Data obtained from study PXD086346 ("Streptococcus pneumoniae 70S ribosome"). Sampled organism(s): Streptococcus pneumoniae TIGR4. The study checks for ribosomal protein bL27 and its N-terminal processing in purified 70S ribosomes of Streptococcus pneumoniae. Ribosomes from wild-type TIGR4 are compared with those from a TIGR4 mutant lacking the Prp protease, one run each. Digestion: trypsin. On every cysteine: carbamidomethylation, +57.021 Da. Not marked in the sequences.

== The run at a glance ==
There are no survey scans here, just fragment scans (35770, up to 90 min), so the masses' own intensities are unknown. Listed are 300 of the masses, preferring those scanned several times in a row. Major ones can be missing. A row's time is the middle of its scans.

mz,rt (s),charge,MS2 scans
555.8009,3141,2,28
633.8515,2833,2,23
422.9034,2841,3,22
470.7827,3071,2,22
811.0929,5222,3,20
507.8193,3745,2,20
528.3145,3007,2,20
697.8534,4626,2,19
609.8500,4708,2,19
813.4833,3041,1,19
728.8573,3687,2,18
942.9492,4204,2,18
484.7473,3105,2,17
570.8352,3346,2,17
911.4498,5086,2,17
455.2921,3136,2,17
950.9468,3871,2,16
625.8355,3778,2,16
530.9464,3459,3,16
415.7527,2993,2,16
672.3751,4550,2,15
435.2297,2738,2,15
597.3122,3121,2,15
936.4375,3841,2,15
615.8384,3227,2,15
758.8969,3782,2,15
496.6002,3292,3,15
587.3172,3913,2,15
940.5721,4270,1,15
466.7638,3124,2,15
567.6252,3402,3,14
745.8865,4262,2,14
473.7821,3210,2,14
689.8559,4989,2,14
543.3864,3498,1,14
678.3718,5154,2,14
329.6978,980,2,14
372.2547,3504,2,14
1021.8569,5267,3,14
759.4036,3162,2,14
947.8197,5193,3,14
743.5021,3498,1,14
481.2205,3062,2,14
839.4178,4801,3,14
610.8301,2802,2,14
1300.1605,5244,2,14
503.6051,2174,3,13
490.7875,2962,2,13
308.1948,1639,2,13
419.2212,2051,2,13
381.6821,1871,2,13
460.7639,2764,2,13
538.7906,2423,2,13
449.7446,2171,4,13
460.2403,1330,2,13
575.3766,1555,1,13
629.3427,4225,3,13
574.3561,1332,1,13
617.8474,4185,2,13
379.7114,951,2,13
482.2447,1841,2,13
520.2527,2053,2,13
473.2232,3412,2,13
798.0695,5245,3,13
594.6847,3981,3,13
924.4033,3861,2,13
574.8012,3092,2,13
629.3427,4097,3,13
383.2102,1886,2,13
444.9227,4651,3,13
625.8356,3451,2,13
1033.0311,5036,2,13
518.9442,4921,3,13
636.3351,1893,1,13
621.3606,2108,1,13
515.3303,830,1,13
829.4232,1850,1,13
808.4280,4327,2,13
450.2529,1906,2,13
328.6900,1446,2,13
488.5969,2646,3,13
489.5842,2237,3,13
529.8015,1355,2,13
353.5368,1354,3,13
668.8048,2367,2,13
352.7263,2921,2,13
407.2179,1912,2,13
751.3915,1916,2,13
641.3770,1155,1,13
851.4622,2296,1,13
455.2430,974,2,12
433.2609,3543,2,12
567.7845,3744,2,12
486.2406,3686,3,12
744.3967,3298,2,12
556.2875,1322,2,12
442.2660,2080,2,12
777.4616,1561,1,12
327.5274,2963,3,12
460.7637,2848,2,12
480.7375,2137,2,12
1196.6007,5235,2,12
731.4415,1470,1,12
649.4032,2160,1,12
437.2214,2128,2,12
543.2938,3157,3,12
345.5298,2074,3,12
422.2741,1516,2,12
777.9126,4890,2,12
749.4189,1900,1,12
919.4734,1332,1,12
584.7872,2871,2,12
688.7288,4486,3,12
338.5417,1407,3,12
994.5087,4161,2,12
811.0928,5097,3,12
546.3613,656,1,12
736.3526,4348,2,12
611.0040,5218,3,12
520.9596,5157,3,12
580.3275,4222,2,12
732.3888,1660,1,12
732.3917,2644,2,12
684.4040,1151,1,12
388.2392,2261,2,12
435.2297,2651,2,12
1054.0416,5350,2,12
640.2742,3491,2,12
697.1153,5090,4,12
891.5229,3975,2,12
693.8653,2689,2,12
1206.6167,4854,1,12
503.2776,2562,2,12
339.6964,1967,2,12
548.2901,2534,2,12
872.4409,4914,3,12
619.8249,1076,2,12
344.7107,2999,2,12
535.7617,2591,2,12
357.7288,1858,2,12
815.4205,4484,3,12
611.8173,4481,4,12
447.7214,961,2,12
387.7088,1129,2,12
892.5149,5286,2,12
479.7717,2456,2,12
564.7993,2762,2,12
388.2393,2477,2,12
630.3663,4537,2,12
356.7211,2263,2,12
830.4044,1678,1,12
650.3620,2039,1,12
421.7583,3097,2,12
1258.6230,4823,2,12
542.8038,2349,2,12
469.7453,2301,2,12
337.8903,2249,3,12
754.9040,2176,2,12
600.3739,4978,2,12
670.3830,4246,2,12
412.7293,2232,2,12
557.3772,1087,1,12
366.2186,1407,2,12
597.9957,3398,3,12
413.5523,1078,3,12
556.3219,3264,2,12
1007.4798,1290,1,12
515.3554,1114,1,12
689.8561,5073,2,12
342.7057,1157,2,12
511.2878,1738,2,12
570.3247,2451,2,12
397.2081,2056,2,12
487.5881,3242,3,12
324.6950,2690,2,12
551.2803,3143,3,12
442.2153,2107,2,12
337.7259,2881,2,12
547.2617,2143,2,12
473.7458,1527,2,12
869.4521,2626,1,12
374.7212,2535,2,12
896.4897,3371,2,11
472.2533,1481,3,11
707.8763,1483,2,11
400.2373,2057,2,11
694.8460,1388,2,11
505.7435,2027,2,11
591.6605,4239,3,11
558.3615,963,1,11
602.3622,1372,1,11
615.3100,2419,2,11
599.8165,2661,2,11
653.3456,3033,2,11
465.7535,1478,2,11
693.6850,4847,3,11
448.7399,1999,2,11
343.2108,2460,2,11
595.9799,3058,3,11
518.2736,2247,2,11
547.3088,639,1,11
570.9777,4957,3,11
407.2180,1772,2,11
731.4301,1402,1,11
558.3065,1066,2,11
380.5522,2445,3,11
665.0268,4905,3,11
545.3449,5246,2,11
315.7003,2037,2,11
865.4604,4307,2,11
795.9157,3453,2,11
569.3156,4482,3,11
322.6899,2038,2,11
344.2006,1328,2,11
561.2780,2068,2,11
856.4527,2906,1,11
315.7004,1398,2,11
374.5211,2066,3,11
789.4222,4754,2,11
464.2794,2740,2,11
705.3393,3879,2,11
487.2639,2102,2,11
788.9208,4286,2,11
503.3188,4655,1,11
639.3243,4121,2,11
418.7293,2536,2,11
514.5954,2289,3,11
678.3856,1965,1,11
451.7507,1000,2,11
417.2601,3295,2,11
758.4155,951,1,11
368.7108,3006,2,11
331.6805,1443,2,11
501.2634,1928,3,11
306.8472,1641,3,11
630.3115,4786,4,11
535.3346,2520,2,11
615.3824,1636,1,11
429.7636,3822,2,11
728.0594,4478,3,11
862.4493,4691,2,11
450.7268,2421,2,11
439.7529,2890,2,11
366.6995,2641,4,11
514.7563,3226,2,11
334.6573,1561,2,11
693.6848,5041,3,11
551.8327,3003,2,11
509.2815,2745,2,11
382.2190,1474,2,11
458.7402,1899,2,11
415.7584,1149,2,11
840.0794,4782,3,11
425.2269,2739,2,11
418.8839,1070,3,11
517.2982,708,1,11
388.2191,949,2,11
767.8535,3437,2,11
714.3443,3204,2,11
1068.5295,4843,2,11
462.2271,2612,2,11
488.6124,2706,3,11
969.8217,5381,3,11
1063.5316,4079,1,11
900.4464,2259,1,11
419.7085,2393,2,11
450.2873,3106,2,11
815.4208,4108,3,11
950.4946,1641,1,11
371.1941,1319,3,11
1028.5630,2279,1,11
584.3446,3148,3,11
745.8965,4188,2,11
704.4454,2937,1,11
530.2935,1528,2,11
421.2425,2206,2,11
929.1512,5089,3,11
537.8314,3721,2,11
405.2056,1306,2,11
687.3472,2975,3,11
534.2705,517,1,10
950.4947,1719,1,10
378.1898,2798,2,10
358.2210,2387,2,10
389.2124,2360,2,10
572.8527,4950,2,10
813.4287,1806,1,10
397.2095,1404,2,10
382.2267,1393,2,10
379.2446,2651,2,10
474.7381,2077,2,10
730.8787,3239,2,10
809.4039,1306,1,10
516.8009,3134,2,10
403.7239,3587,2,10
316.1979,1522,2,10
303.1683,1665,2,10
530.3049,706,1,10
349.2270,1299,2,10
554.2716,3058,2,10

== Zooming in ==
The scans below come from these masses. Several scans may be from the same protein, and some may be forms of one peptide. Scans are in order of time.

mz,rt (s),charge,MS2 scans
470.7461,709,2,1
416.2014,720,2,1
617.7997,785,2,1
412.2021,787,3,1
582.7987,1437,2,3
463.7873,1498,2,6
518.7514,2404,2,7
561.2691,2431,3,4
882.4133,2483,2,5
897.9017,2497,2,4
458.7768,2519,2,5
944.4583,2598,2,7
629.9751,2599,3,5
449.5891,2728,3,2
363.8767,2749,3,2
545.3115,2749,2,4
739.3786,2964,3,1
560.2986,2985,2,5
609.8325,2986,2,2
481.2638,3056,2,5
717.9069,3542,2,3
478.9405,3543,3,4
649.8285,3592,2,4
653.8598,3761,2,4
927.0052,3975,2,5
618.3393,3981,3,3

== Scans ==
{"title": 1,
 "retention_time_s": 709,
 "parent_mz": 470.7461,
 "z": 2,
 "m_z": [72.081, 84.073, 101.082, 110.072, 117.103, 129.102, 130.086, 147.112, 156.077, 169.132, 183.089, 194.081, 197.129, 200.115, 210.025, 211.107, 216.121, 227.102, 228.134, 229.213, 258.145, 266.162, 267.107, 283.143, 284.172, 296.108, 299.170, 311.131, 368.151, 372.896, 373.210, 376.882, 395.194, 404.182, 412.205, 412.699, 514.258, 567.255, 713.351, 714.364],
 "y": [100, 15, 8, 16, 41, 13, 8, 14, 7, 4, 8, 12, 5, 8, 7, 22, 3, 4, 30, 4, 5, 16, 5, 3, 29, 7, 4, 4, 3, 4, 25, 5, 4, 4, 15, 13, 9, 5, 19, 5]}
Explained peaks: 72.081 (imm. V), 110.072 (imm. H), 129.102 (y1-18), 130.086 (y1-17), 147.112 (y1), 211.107 (b2-17), 228.134 (b2), 266.162 (y2-18), 267.107 (int EH), 284.172 (y2), 299.170 (b3), 412.205 (y7-18(2+)), 412.699 (y7-17(2+)), 514.258 (y4), 713.351 (y6)
Best candidate: VQAQTEHK, probability 0.99
Source protein: Serine/threonine-protein kinase StkP (stkP, Q97PA9)

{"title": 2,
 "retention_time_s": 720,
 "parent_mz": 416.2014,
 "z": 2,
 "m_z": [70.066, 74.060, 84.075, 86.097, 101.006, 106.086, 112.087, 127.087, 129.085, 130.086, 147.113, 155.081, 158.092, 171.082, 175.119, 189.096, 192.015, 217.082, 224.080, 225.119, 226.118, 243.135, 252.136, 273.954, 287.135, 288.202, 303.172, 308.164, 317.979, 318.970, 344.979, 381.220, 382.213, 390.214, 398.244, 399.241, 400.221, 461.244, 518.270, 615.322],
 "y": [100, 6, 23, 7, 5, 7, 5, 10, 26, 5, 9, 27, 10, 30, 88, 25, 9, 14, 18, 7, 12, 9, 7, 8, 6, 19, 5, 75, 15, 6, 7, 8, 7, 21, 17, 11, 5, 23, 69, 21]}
Explained peaks: 70.066 (imm. P), 74.060 (a1), 112.087 (imm. R-17), 127.087 (int PG-28), 155.081 (int PG), 158.092 (y1-17), 175.119 (y1), 217.082 (b2), 226.118 (int PGA), 287.135 (int GAGT), 308.164 (y7(2+)), 390.214 (y4), 461.244 (y5), 518.270 (y6), 615.322 (y7)
Best candidate: TDPGAGTGR, probability 0.99
Source protein: Serine/threonine-protein kinase StkP (stkP, Q97PA9)

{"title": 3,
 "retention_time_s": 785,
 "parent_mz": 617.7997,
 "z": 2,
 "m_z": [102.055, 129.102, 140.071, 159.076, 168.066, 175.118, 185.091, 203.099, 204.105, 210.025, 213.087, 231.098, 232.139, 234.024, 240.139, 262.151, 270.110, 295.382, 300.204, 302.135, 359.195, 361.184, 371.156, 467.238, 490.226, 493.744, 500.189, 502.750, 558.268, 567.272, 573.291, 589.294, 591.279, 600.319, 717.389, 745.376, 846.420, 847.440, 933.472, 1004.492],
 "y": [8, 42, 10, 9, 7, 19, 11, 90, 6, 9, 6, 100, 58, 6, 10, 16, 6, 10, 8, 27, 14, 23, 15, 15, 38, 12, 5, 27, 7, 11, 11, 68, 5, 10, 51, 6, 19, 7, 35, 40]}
Explained peaks: 102.055 (imm. E), 159.076 (int AS), 175.118 (y1), 203.099 (a2), 213.087 (b2-18), 231.098 (b2), 232.139 (y2), 302.135 (b3), 359.195 (y6(2+)), 361.184 (y3), 371.156 (b4-18), 467.238 (y8(2+)), 490.226 (y4), 493.744 (y9-18(2+)), 500.189 (b5-18), 502.750 (y9(2+)), 558.268 (y10-18(2+)), 567.272 (y10(2+)), 589.294 (y5), 717.389 (y6), 745.376 (b7), 846.420 (y7), 933.472 (y8), 1004.492 (y9)
Best candidate: TEASEKVEEGR, probability 0.99
Source protein: Serine/threonine-protein kinase StkP (stkP, Q97PA9)

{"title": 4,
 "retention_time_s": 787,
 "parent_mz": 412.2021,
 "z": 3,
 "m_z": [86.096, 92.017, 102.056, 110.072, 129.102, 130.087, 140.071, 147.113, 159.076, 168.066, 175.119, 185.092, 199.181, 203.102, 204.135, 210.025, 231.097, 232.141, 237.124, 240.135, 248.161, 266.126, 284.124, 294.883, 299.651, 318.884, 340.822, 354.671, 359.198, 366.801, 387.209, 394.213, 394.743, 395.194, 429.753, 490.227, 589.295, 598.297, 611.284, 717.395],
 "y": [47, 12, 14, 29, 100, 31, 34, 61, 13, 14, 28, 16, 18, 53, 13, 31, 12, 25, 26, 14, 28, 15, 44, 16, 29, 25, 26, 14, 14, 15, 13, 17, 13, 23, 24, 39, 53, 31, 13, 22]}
The same neutral mass as scan 3, at another charge and at about the same time. Shared peaks include scan 3's b2, y1, y2, y4, y5, y6 and y6(2+).
Explained peaks: 102.056 (imm. E), 175.119 (y1), 203.102 (a2), 231.097 (b2), 232.141 (y2), 284.124 (b3-18), 359.198 (y6(2+)), 490.227 (y4), 589.295 (y5), 717.395 (y6)
Best candidate: TEASEKVEEGR, probability 0.99
Source protein: Serine/threonine-protein kinase StkP (stkP, Q97PA9)

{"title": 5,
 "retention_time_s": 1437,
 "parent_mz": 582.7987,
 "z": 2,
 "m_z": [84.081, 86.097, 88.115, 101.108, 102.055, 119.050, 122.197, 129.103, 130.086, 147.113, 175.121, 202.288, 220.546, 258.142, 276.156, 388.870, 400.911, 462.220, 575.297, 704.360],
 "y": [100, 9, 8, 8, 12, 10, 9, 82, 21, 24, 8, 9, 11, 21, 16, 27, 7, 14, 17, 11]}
Explained peaks: 84.081 (imm. K-17), 86.097 (imm. L/I), 101.108 (a1), 102.055 (imm. E), 129.103 (y1-18), 130.086 (y1-17), 147.113 (y1), 258.142 (y2-18), 276.156 (y2), 462.220 (y4), 575.297 (y5)
Best candidate: KANFEIGEEK, probability 0.90
Source protein: Serine/threonine-protein kinase StkP (stkP, Q97PA9)

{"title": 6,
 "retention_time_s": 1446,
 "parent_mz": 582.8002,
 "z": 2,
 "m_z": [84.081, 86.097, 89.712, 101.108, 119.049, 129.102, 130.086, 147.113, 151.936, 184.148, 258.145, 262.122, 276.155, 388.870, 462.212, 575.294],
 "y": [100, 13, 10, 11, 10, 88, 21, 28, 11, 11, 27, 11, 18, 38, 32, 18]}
Same precursor as scan 5 and at about the same time. The peaks in common include scan 5's y1, y2, y4 and y5.
Explained peaks: 84.081 (imm. K-17), 86.097 (imm. L/I), 101.108 (a1), 129.102 (y1-18), 130.086 (y1-17), 147.113 (y1), 258.145 (y2-18), 276.155 (y2), 462.212 (y4), 575.294 (y5)
Best candidate: KANFEIGEEK, probability 0.90
Source protein: Serine/threonine-protein kinase StkP (stkP, Q97PA9)

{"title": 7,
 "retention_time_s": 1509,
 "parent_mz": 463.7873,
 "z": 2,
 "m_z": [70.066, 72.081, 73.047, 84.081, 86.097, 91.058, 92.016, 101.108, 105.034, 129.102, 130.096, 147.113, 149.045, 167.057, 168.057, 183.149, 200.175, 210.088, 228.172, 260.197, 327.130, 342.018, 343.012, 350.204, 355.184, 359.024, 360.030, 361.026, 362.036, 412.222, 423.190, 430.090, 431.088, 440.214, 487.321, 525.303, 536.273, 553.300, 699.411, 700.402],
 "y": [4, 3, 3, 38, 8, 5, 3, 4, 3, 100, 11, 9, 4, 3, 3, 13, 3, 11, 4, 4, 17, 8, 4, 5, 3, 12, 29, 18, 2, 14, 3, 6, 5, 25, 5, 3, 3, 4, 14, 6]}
Explained peaks: 70.066 (imm. P), 72.081 (imm. V), 84.081 (imm. K-17), 86.097 (imm. L/I), 101.108 (a1), 129.102 (y1-18), 147.113 (y1), 200.175 (a2), 228.172 (b2), 260.197 (y2), 350.204 (y6(2+)), 487.321 (y4), 536.273 (b5-18), 699.411 (y6)
Best candidate: KVPDNLIK, probability 0.95
Source protein: Serine/threonine-protein kinase StkP (stkP, Q97PA9)

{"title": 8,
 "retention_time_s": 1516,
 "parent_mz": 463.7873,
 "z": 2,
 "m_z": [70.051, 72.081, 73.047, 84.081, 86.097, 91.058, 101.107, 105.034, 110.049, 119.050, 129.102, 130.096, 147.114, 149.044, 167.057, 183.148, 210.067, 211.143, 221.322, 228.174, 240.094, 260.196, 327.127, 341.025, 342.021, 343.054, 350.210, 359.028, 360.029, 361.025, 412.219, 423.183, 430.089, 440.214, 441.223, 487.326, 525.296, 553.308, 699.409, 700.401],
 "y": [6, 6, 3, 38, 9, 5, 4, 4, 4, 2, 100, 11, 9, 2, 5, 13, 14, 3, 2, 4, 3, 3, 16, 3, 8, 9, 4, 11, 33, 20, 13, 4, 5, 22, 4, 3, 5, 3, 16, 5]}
Same precursor as scan 7 and at about the same time. Shared peaks include that scan's b2, y1, y2, y4, y6 and y6(2+).
Explained peaks: 72.081 (imm. V), 84.081 (imm. K-17), 86.097 (imm. L/I), 101.107 (a1), 129.102 (y1-18), 147.114 (y1), 211.143 (b2-17), 228.174 (b2), 260.196 (y2), 350.210 (y6(2+)), 487.326 (y4), 699.409 (y6)
Best candidate: KVPDNLIK, probability 0.90
Source protein: Serine/threonine-protein kinase StkP (stkP, Q97PA9)

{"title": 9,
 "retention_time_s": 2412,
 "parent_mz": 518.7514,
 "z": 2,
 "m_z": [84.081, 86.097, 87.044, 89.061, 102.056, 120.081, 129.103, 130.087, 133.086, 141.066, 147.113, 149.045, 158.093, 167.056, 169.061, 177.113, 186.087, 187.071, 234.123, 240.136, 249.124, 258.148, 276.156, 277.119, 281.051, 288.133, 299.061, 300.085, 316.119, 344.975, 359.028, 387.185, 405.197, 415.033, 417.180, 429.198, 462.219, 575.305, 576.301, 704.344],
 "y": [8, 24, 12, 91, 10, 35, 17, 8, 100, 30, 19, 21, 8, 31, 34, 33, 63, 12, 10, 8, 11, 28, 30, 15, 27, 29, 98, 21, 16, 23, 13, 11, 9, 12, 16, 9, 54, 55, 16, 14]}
Relative to scan 5, the neutral mass is about 128.09 Da lighter. The peaks in common include that scan's y1, y2, y4 and y5.
Explained peaks: 84.081 (imm. K-17), 86.097 (imm. L/I), 102.056 (imm. E), 120.081 (imm. F), 129.103 (y1-18), 130.087 (y1-17), 147.113 (y1), 158.093 (a2), 169.061 (b2-17), 186.087 (b2), 258.148 (y2-18), 276.156 (y2), 387.185 (y3-18), 405.197 (y3), 429.198 (int EIGE), 462.219 (y4), 575.305 (y5), 704.344 (y6)
Best candidate: ANFEIGEEK, probability 0.99
Source protein: Serine/threonine-protein kinase StkP (stkP, Q97PA9)

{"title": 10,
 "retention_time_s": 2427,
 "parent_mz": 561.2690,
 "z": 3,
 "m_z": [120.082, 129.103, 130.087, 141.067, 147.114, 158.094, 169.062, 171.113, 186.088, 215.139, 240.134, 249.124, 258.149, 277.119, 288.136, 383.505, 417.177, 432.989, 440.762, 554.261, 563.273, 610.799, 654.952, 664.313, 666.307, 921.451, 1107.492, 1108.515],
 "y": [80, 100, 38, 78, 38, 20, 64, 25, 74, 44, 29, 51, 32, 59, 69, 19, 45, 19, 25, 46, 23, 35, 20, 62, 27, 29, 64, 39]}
Against scan 9, the neutral mass is about 645.30 Da heavier. The peaks in common include scan 9's b2 and y1. Shifted by that mass: that scan's y2 to 921.451 (y8 here).
Explained peaks: 120.082 (imm. F), 129.103 (y1-18), 130.087 (y1-17), 147.114 (y1), 158.094 (a2), 169.062 (b2-17), 171.113 (int IG), 186.088 (b2), 249.124 (int FE-28), 258.149 (y2-18), 277.119 (int FE), 554.261 (y10(2+)), 563.273 (y5), 610.799 (y11(2+)), 664.313 (y6), 666.307 (y12-18(2+)), 921.451 (y8)
Best candidate: ANFEIGEEKTEASEK, probability 0.99
Source protein: Serine/threonine-protein kinase StkP (stkP, Q97PA9)

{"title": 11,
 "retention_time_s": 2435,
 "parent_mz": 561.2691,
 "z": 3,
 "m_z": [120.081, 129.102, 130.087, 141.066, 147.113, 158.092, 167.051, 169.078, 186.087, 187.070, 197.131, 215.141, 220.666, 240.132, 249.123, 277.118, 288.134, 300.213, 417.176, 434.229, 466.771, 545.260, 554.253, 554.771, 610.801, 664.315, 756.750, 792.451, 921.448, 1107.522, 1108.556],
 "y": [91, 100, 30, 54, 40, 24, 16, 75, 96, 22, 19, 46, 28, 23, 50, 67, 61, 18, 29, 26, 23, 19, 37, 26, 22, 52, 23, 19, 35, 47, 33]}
Same precursor as scan 10 and at about the same time. Recurring here: that scan's b2, y1, y6, y8, y10(2+) and y11(2+).
Explained peaks: 120.081 (imm. F), 129.102 (y1-18), 130.087 (y1-17), 147.113 (y1), 158.092 (a2), 186.087 (b2), 187.070 (int GE), 249.123 (int FE-28), 277.118 (int FE), 434.229 (y4), 545.260 (y5-18), 554.253 (y10(2+)), 610.801 (y11(2+)), 664.315 (y6), 921.448 (y8), 1107.522 (y10)
Best candidate: ANFEIGEEKTEASEK, probability 0.99
Source protein: Serine/threonine-protein kinase StkP (stkP, Q97PA9)

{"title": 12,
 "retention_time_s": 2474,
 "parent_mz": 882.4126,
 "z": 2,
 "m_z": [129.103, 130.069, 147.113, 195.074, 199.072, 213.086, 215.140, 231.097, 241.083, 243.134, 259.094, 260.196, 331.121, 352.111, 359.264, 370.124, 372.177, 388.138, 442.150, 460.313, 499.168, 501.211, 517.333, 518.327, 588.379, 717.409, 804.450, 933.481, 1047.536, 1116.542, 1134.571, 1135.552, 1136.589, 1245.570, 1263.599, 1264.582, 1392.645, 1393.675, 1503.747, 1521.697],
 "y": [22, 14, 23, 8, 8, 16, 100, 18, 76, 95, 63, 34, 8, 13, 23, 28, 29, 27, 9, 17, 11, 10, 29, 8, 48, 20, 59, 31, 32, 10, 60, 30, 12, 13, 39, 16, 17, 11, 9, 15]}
Explained peaks: 129.103 (y1-18), 147.113 (y1), 215.140 (a2), 231.097 (int EE-28), 241.083 (int EE-18), 243.134 (b2), 259.094 (int EE), 260.196 (y2), 359.264 (y3), 370.124 (int EEE-18), 372.177 (b3), 388.138 (int EEE), 460.313 (y4), 501.211 (b4), 517.333 (y5), 588.379 (y6), 717.409 (y7), 804.450 (y8), 933.481 (y9), 1047.536 (y10), 1116.542 (y11-18), 1134.571 (y11), 1263.599 (y12), 1392.645 (y13), 1521.697 (y14)
Best candidate: IEEEESNESEAGTVLK, probability 0.99
Source protein: Serine/threonine-protein kinase StkP (stkP, Q97PA9)

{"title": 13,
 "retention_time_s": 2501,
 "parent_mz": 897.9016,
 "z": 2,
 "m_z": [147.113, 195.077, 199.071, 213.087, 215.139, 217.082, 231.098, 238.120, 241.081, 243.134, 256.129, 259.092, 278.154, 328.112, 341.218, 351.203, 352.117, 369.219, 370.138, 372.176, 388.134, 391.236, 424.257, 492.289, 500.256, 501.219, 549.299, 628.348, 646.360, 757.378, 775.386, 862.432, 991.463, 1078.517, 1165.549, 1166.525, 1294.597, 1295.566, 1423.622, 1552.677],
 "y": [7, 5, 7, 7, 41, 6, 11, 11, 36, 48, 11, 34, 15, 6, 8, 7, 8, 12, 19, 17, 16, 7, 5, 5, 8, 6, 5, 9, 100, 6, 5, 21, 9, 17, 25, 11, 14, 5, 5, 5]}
Explained peaks: 147.113 (y1), 199.071 (int ES-18), 215.139 (a2), 217.082 (int ES), 231.098 (int EE-28), 238.120 (int PGT-18), 241.081 (int EE-18), 243.134 (b2), 256.129 (int PGT), 259.092 (int EE), 278.154 (y2), 372.176 (b3), 388.134 (int EEE), 391.236 (y3), 492.289 (y4), 500.256 (int PGTIM), 501.219 (b4), 549.299 (y5), 628.348 (y6-18), 646.360 (y6), 757.378 (y7-18), 862.432 (y8), 991.463 (y9), 1078.517 (y10), 1165.549 (y11), 1294.597 (y12), 1423.622 (y13), 1552.677 (y14)
Best candidate: IEEEESSESEPGTIMK, probability 0.99
Source protein: Serine/threonine-protein kinase StkP (stkP, Q97PA9)

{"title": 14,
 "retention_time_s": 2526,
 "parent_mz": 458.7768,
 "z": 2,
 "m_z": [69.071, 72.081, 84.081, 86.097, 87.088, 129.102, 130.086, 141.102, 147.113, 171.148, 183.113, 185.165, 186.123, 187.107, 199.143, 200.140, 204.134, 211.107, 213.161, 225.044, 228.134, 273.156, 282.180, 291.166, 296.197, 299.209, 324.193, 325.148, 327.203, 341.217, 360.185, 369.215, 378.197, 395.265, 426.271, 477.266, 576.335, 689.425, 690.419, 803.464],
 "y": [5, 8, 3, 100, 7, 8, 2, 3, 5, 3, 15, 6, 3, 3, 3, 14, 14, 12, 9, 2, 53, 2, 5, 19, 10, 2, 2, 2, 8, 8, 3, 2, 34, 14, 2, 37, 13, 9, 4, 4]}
Explained peaks: 72.081 (imm. V), 84.081 (imm. K-17), 86.097 (imm. L/I), 129.102 (y1-18), 130.086 (y1-17), 147.113 (y1), 171.148 (int VV-28), 185.165 (int LV-28), 186.123 (y2-18), 187.107 (y2-17), 199.143 (int VV), 200.140 (a2), 204.134 (y2), 211.107 (b2-17), 213.161 (int LV), 228.134 (b2), 273.156 (y3-18), 291.166 (y3), 324.193 (b3-17), 327.203 (int NLV), 341.217 (b3), 360.185 (y4-18), 378.197 (y4), 426.271 (int NLVV), 477.266 (y5), 576.335 (y6), 689.425 (y7), 803.464 (y8)
Best candidate: INLVVSSGK, probability 0.99
Source protein: Serine/threonine-protein kinase StkP (stkP, Q97PA9)

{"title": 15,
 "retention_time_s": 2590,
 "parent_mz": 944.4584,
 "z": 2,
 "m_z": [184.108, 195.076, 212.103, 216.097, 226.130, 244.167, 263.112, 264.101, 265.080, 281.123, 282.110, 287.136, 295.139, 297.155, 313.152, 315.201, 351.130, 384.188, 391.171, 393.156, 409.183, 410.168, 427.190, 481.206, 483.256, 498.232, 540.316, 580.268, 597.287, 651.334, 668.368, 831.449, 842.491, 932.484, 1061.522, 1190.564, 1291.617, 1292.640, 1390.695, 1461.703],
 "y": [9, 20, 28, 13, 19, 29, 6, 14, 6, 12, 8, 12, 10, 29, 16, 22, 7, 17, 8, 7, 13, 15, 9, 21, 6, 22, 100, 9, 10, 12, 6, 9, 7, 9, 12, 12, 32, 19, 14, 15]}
Explained peaks: 184.108 (a2), 195.076 (b2-17), 212.103 (b2), 216.097 (int SQ), 244.167 (y2), 281.123 (b3-18), 282.110 (b3-17), 287.136 (int SQA), 295.139 (int PSQ-18), 297.155 (int PQA), 313.152 (int PSQ), 315.201 (y3), 384.188 (int PSQA), 409.183 (b4-18), 410.168 (b4-17), 427.190 (b4), 481.206 (b5-17), 483.256 (int PSQAV), 498.232 (b5), 540.316 (y5), 580.268 (b6-17), 651.334 (y6-17), 668.368 (y6), 831.449 (y7), 932.484 (y8), 1061.522 (y9), 1190.564 (y10), 1291.617 (y11), 1390.695 (y12), 1461.703 (y13)
Best candidate: NPSQAVTEETYQPQAPK, probability 0.99
Source protein: Serine/threonine-protein kinase StkP (stkP, Q97PA9)

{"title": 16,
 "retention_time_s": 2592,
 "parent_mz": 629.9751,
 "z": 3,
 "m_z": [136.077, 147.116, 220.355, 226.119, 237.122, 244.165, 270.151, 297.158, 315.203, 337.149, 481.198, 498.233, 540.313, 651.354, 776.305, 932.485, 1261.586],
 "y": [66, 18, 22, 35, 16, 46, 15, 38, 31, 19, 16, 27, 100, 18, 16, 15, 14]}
Same neutral mass as scan 15, at another charge and at about the same time. Shared peaks include that scan's b5, y2, y3, y5 and y8.
Explained peaks: 136.077 (imm. Y), 226.119 (int QP), 244.165 (y2), 297.158 (int PQA), 315.203 (y3), 481.198 (b5-17), 498.233 (b5), 540.313 (y5), 932.485 (y8)
Best candidate: NPSQAVTEETYQPQAPK, probability 0.90
Source protein: Serine/threonine-protein kinase StkP (stkP, Q97PA9)

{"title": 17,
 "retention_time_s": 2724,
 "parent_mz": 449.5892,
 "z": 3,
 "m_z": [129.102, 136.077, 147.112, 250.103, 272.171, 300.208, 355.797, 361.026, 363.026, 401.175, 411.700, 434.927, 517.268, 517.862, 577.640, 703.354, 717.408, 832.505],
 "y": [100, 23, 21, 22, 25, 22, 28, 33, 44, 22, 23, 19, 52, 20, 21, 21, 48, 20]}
Explained peaks: 129.102 (y1-18), 147.112 (y1), 517.268 (b5), 717.408 (y6)
Best candidate: KSSDVIAELKEK, probability 0.90
Source protein: Serine/threonine-protein kinase StkP (stkP, Q97PA9)

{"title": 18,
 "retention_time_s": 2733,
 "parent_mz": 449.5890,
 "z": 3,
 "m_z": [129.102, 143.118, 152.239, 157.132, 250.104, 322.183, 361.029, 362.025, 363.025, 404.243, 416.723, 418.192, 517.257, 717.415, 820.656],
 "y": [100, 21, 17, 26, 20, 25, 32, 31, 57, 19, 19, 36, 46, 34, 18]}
Explained peaks: 129.102 (y1-18), 404.243 (y3), 418.192 (b4), 517.257 (b5), 717.415 (y6)
Best candidate: KSSDVIAELKEK, probability 0.90
Source protein: Serine/threonine-protein kinase StkP (stkP, Q97PA9)

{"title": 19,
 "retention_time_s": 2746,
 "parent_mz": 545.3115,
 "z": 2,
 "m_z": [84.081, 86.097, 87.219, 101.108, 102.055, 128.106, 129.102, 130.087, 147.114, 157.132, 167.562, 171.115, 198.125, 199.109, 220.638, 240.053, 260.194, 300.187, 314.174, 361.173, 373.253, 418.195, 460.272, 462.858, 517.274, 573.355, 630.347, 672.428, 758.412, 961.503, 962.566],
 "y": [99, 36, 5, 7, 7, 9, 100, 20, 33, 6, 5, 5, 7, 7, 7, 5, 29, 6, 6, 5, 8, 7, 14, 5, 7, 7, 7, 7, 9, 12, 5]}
Explained peaks: 84.081 (imm. K-17), 86.097 (imm. L/I), 101.108 (a1), 102.055 (imm. E), 129.102 (y1-18), 130.087 (y1-17), 147.114 (y1), 198.125 (b2-18), 199.109 (b2-17), 260.194 (y2), 418.195 (b4), 460.272 (y4), 573.355 (y5), 630.347 (b6), 672.428 (y6), 961.503 (y9)
Best candidate: KSSDVIAELK, probability 0.99
Source protein: Serine/threonine-protein kinase StkP (stkP, Q97PA9)

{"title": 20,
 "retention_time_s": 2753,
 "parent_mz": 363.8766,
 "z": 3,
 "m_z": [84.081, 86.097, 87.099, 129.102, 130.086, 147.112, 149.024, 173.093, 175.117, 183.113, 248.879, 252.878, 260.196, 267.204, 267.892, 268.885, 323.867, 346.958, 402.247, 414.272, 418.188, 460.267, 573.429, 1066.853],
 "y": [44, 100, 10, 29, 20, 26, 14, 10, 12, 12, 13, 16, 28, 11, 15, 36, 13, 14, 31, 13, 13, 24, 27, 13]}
Same neutral mass as scan 19, in a different charge state and at about the same time. The peaks in common include scan 19's b4, y1, y2 and y4.
Explained peaks: 84.081 (imm. K-17), 86.097 (imm. L/I), 87.099 (imm. L/I M+1), 129.102 (y1-18), 130.086 (y1-17), 147.112 (y1), 260.196 (y2), 418.188 (b4), 460.267 (y4)
Best candidate: KSSDVIAELK, probability 0.90
Source protein: Serine/threonine-protein kinase StkP (stkP, Q97PA9)

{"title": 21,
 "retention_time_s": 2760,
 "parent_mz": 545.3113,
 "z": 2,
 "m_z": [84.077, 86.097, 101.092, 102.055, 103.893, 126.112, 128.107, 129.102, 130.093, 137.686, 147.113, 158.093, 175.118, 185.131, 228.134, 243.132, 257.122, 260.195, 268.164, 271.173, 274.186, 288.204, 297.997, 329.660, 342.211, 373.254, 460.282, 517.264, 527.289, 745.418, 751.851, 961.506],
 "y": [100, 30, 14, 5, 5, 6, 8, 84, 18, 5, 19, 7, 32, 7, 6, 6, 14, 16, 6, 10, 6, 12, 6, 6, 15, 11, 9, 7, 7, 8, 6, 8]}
Same precursor as scan 19 and at about the same time. Shared peaks include scan 19's y1, y2, y4 and y9.
Explained peaks: 86.097 (imm. L/I), 102.055 (imm. E), 129.102 (y1-18), 147.113 (y1), 260.195 (y2), 460.282 (y4), 517.264 (b5), 961.506 (y9)
Best candidate: KSSDVIAELK, probability 0.99
Source protein: Serine/threonine-protein kinase StkP (stkP, Q97PA9)

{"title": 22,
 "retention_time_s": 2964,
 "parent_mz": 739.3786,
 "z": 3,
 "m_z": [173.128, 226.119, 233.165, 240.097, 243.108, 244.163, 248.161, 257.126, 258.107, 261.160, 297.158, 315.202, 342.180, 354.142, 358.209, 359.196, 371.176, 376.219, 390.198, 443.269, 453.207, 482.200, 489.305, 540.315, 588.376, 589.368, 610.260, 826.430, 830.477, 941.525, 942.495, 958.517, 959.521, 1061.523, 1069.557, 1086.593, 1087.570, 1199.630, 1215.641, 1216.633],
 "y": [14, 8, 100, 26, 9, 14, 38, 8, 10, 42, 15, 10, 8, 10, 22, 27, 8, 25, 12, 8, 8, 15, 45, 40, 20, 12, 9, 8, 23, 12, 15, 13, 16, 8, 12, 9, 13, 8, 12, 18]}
Compared with scan 16, this peptide measures about 328.21 Da heavier. Recurring here: scan 16's y2 and y3. Shifted by that mass: scan 16's b5 to 826.430 (b8 here).
Explained peaks: 173.128 (a2), 244.163 (y2), 315.202 (y3), 443.269 (b4), 540.315 (b5), 826.430 (b8), 1061.523 (y9)
Best candidate: SIKNPSQAVTEETYQPQAPK, probability 0.90
Source protein: Serine/threonine-protein kinase StkP (stkP, Q97PA9)
Apparently also in the isolation window: FLEQQNQVLQTK, 2+, precursor 738.40. Ions: 248.161 (y2), 261.160 (b2), 376.219 (y3), 390.198 (b3), 489.305 (y4), 1086.593 (y9)

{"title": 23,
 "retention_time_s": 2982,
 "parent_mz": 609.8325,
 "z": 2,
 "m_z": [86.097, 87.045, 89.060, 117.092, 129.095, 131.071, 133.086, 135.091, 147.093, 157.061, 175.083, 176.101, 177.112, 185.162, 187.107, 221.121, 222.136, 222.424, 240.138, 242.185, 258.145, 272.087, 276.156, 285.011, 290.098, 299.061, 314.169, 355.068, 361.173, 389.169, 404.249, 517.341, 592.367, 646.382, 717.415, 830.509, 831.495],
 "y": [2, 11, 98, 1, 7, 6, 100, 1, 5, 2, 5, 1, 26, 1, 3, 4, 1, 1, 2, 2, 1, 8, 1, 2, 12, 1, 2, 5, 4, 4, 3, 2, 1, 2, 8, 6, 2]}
Against scan 18, the neutral mass is about 128.09 Da lighter. The peaks in common include that scan's y3 and y6. Moved by the same mass: that scan's b4 to 290.098 (b3 here), b5 to 389.169 (b4 here).
Explained peaks: 86.097 (imm. L/I), 157.061 (b2-18), 258.145 (y2-18), 272.087 (b3-18), 276.156 (y2), 290.098 (b3), 361.173 (a4), 389.169 (b4), 404.249 (y3), 517.341 (y4), 646.382 (y5), 717.415 (y6), 830.509 (y7)
Best candidate: SSDVIAELKEK, probability 0.90
Source protein: Serine/threonine-protein kinase StkP (stkP, Q97PA9)

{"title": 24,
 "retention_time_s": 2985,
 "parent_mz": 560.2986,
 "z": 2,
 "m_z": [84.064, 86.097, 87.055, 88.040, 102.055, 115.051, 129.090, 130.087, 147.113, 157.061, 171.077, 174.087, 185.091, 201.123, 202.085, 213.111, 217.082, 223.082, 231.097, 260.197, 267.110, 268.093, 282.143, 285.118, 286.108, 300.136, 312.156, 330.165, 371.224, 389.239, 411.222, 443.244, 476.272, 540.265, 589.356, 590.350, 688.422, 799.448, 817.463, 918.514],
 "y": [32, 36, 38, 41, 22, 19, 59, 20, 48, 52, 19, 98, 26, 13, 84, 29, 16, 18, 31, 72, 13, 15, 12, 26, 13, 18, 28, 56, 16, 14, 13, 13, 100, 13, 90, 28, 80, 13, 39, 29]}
Explained peaks: 86.097 (imm. L/I), 87.055 (a1), 102.055 (imm. E), 130.087 (y1-17), 147.113 (y1), 174.087 (a2), 201.123 (int IS), 217.082 (int SE), 231.097 (int TE), 260.197 (y2), 285.118 (b3-18), 312.156 (int TEV-18), 330.165 (int TEV), 371.224 (y3-18), 389.239 (y3), 476.272 (y4), 589.356 (y5), 688.422 (y6), 799.448 (y7-18), 817.463 (y7), 918.514 (y8)
Best candidate: NSTEVISELK, probability 0.99
Source protein: Serine/threonine-protein kinase StkP (stkP, Q97PA9)

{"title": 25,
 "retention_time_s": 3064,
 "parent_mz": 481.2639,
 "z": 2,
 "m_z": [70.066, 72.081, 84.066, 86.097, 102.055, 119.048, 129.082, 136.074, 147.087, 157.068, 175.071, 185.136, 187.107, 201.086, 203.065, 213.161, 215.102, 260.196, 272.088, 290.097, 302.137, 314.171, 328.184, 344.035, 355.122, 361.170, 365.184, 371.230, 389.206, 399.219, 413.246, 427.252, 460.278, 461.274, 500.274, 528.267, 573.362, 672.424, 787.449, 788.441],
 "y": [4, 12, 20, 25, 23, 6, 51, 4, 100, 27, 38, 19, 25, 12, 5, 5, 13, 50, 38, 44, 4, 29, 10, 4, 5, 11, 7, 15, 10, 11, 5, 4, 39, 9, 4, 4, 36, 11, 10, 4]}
Compared with scan 20, this peptide measures about 128.09 Da lighter. The peaks in common include that scan's y2 and y4. Moved by the same mass: that scan's b4 to 290.097 (b3 here).
Explained peaks: 72.081 (imm. V), 86.097 (imm. L/I), 102.055 (imm. E), 175.071 (b2), 187.107 (int DV-28), 201.086 (int AE), 203.065 (int SD), 213.161 (int VI), 215.102 (int DV), 260.196 (y2), 272.088 (b3-18), 290.097 (b3), 314.171 (int IAE), 328.184 (int DVI), 371.230 (y3-18), 427.252 (int IAEL), 460.278 (y4), 573.362 (y5), 672.424 (y6), 787.449 (y7)
Best candidate: SSDVIAELK, probability 0.99
Source protein: Serine/threonine-protein kinase StkP (stkP, Q97PA9)

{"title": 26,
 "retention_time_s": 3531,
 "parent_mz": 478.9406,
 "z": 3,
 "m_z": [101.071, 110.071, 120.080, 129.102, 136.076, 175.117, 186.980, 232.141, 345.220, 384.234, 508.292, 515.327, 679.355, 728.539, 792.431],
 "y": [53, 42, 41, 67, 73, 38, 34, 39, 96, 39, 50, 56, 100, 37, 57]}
Explained peaks: 101.071 (imm. Q), 136.076 (imm. Y), 175.117 (y1), 232.141 (y2), 345.220 (y3), 508.292 (y4), 515.327 (b5), 679.355 (y6), 792.431 (y7)
Best candidate: KATTIQLGNYIGR, probability 0.99
Source protein: Serine/threonine-protein kinase StkP (stkP, Q97PA9)

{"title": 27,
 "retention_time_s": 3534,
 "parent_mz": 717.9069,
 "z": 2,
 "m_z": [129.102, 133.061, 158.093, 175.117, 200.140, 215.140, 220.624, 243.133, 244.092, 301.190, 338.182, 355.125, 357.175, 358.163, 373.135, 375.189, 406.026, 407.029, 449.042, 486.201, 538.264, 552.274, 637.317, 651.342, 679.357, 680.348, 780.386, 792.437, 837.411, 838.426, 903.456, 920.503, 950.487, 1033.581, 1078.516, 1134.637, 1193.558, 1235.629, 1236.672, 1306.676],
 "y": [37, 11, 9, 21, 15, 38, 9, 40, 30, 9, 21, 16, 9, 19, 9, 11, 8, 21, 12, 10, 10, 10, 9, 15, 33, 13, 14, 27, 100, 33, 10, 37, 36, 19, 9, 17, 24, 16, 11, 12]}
Same neutral mass as scan 26, at another charge and at about the same time. Recurring here: that scan's y1, y6 and y7.
Explained peaks: 158.093 (y1-17), 175.117 (y1), 200.140 (b2), 301.190 (b3), 679.357 (y6), 792.437 (y7), 903.456 (y8-17), 920.503 (y8), 1033.581 (y9), 1134.637 (y10)
Best candidate: KATTIQLGNYIGR, probability 0.99
Source protein: Serine/threonine-protein kinase StkP (stkP, Q97PA9)

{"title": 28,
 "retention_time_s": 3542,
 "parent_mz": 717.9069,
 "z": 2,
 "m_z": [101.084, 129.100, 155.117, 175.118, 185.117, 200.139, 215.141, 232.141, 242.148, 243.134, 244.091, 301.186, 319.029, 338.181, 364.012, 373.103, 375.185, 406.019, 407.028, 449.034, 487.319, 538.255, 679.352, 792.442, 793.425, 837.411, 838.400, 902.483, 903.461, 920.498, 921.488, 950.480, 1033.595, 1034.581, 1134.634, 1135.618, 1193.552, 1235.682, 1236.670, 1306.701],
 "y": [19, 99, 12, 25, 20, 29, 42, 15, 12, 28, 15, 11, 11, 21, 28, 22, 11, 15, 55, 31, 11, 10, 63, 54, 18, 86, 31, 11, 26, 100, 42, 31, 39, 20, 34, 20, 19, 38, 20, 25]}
Same precursor as scan 27 and at about the same time. Recurring here: that scan's b2, b3, y1, y6, y7, y8, y9 and y10.
Explained peaks: 175.118 (y1), 200.139 (b2), 232.141 (y2), 301.186 (b3), 679.352 (y6), 792.442 (y7), 903.461 (y8-17), 920.498 (y8), 1033.595 (y9), 1134.634 (y10), 1235.682 (y11), 1306.701 (y12)
Best candidate: KATTIQLGNYIGR, probability 0.99
Source protein: Serine/threonine-protein kinase StkP (stkP, Q97PA9)

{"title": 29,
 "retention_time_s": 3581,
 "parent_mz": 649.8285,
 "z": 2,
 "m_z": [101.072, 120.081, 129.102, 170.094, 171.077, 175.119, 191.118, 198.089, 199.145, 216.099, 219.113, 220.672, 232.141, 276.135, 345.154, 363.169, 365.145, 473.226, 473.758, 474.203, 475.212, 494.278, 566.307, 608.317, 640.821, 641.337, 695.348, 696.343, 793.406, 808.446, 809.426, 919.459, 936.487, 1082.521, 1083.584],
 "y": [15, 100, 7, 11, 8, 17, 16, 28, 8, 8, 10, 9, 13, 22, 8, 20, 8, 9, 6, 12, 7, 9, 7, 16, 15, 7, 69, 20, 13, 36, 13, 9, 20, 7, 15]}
Explained peaks: 101.072 (a1), 120.081 (imm. F), 175.119 (y1), 198.089 (b2-18), 216.099 (b2), 232.141 (y2), 276.135 (int FQ), 345.154 (b3-18), 363.169 (b3), 365.145 (int SNY), 474.203 (b4-17), 494.278 (y4), 608.317 (y5), 640.821 (precursor-18(2+)), 695.348 (y6), 808.446 (y7), 919.459 (y8-17), 936.487 (y8)
Best candidate: QSFQISNYVGR, probability 0.80 or QSFQLSNYVGR, probability 0.15
The sequence fits with Ile and with Leu.
Source protein: Serine/threonine-protein kinase StkP (stkP, Q97PA9)

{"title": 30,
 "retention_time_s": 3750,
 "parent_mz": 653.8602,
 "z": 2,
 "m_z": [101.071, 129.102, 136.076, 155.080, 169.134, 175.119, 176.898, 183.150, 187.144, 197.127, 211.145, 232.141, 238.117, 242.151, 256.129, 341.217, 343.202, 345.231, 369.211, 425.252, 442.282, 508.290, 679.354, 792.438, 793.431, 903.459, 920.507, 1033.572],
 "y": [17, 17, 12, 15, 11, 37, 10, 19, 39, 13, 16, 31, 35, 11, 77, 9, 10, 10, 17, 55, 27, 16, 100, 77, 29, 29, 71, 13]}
Compared with scan 27, the neutral mass is about 128.09 Da lighter. The peaks in common include that scan's y1, y6, y7, y8 and y9.
Explained peaks: 101.071 (imm. Q), 136.076 (imm. Y), 155.080 (b2-18), 175.119 (y1), 232.141 (y2), 242.151 (int IQ), 256.129 (b3-18), 369.211 (b4-18), 508.290 (y4), 679.354 (y6), 792.438 (y7), 903.459 (y8-17), 920.507 (y8), 1033.572 (y9)
Best candidate: ATTIQLGNYIGR, probability 0.99
Source protein: Serine/threonine-protein kinase StkP (stkP, Q97PA9)

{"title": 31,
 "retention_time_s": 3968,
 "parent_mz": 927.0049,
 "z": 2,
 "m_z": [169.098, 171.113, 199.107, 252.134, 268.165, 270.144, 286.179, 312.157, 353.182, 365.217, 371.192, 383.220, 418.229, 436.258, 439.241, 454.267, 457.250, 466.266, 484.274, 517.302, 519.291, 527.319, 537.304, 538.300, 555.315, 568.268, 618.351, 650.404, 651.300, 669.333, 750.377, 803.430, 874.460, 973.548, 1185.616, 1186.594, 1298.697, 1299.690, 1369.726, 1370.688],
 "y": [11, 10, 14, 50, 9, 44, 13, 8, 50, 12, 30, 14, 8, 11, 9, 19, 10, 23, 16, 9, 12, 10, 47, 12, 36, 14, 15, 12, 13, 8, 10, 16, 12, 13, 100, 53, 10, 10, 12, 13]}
Explained peaks: 169.098 (int PA), 171.113 (a2), 199.107 (b2), 252.134 (b3-18), 268.165 (int ATI-18), 270.144 (b3), 286.179 (int ATI), 312.157 (int PDV), 353.182 (b4-18), 371.192 (b4), 418.229 (y4), 454.267 (int PATIA), 466.266 (b5-18), 484.274 (b5), 517.302 (y5), 527.319 (a6), 537.304 (b6-18), 555.315 (b6), 618.351 (y6), 803.430 (y8), 874.460 (y9), 973.548 (y10), 1185.616 (y12), 1298.697 (y13), 1299.690 (y13 M+1), 1369.726 (y14)
Best candidate: TPATIAIPDVAGQTVAEAK, probability 0.99
Source protein: Serine/threonine-protein kinase StkP (stkP, Q97PA9)

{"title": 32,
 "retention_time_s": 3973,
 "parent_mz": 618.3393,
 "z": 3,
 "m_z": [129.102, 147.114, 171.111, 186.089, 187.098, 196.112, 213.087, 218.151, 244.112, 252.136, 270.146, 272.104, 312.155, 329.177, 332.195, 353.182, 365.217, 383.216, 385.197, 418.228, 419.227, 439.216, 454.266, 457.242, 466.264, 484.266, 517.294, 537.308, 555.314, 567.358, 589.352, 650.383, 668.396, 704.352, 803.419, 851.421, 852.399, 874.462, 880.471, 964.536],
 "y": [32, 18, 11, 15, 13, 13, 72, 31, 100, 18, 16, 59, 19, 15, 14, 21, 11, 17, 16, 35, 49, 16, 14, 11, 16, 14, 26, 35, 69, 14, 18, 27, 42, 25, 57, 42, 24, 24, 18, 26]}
The same neutral mass as scan 31, in a different charge state and at about the same time. The peaks in common include that scan's b3, b6, y4, y5, y8 and y9.
Explained peaks: 129.102 (y1-18), 147.114 (y1), 171.111 (a2), 186.089 (int GQ), 213.087 (int PD), 218.151 (y2), 252.136 (b3-18), 270.146 (b3), 312.155 (int PDV), 329.177 (y3-18), 353.182 (b4-18), 418.228 (y4), 454.266 (int PATIA), 466.264 (b5-18), 517.294 (y5), 537.308 (b6-18), 555.314 (b6), 650.383 (b7-18), 668.396 (b7), 803.419 (y8), 874.462 (y9), 880.471 (b9)
Best candidate: TPATIAIPDVAGQTVAEAK, probability 0.99
Source protein: Serine/threonine-protein kinase StkP (stkP, Q97PA9)

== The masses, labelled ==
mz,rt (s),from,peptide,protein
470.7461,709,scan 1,VQAQTEHK,stkP
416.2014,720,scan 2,TDPGAGTGR,stkP
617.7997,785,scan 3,TEASEKVEEGR,stkP
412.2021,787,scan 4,TEASEKVEEGR,stkP
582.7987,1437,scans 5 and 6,KANFEIGEEK,stkP
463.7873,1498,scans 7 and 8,KVPDNLIK,stkP
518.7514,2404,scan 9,ANFEIGEEK,stkP
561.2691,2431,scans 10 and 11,ANFEIGEEKTEASEK,stkP
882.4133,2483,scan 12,IEEEESNESEAGTVLK,stkP
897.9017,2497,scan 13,IEEEESSESEPGTIMK,stkP
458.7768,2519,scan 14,INLVVSSGK,stkP
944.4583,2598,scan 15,NPSQAVTEETYQPQAPK,stkP
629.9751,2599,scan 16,NPSQAVTEETYQPQAPK,stkP
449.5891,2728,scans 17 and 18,KSSDVIAELKEK,stkP
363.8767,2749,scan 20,KSSDVIAELK,stkP
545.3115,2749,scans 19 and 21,KSSDVIAELK,stkP
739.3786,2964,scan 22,SIKNPSQAVTEETYQPQAPK,stkP
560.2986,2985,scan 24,NSTEVISELK,stkP
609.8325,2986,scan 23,SSDVIAELKEK,stkP
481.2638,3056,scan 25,SSDVIAELK,stkP
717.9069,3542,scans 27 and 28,KATTIQLGNYIGR,stkP
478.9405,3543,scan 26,KATTIQLGNYIGR,stkP
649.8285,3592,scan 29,QSFQISNYVGR (I or L uncertain),stkP
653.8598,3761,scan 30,ATTIQLGNYIGR,stkP
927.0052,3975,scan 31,TPATIAIPDVAGQTVAEAK,stkP
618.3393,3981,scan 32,TPATIAIPDVAGQTVAEAK,stkP

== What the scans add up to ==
- Scans 1, 2, 3, 4, 5, 6, 7, 8, 9, 10, 11, 12, 13, 14, 15, 16, 17, 18, 19, 20, 21, 22, 23, 24, 25, 26, 27, 28, 29, 30, 31 and 32: 21 peptides of Serine/threonine-protein kinase StkP (stkP, Q97PA9). These scans cover residues 310-337, 366-384, 389-409, 413-421, 427-482, 506-528 and 539-554 of its 659 residues.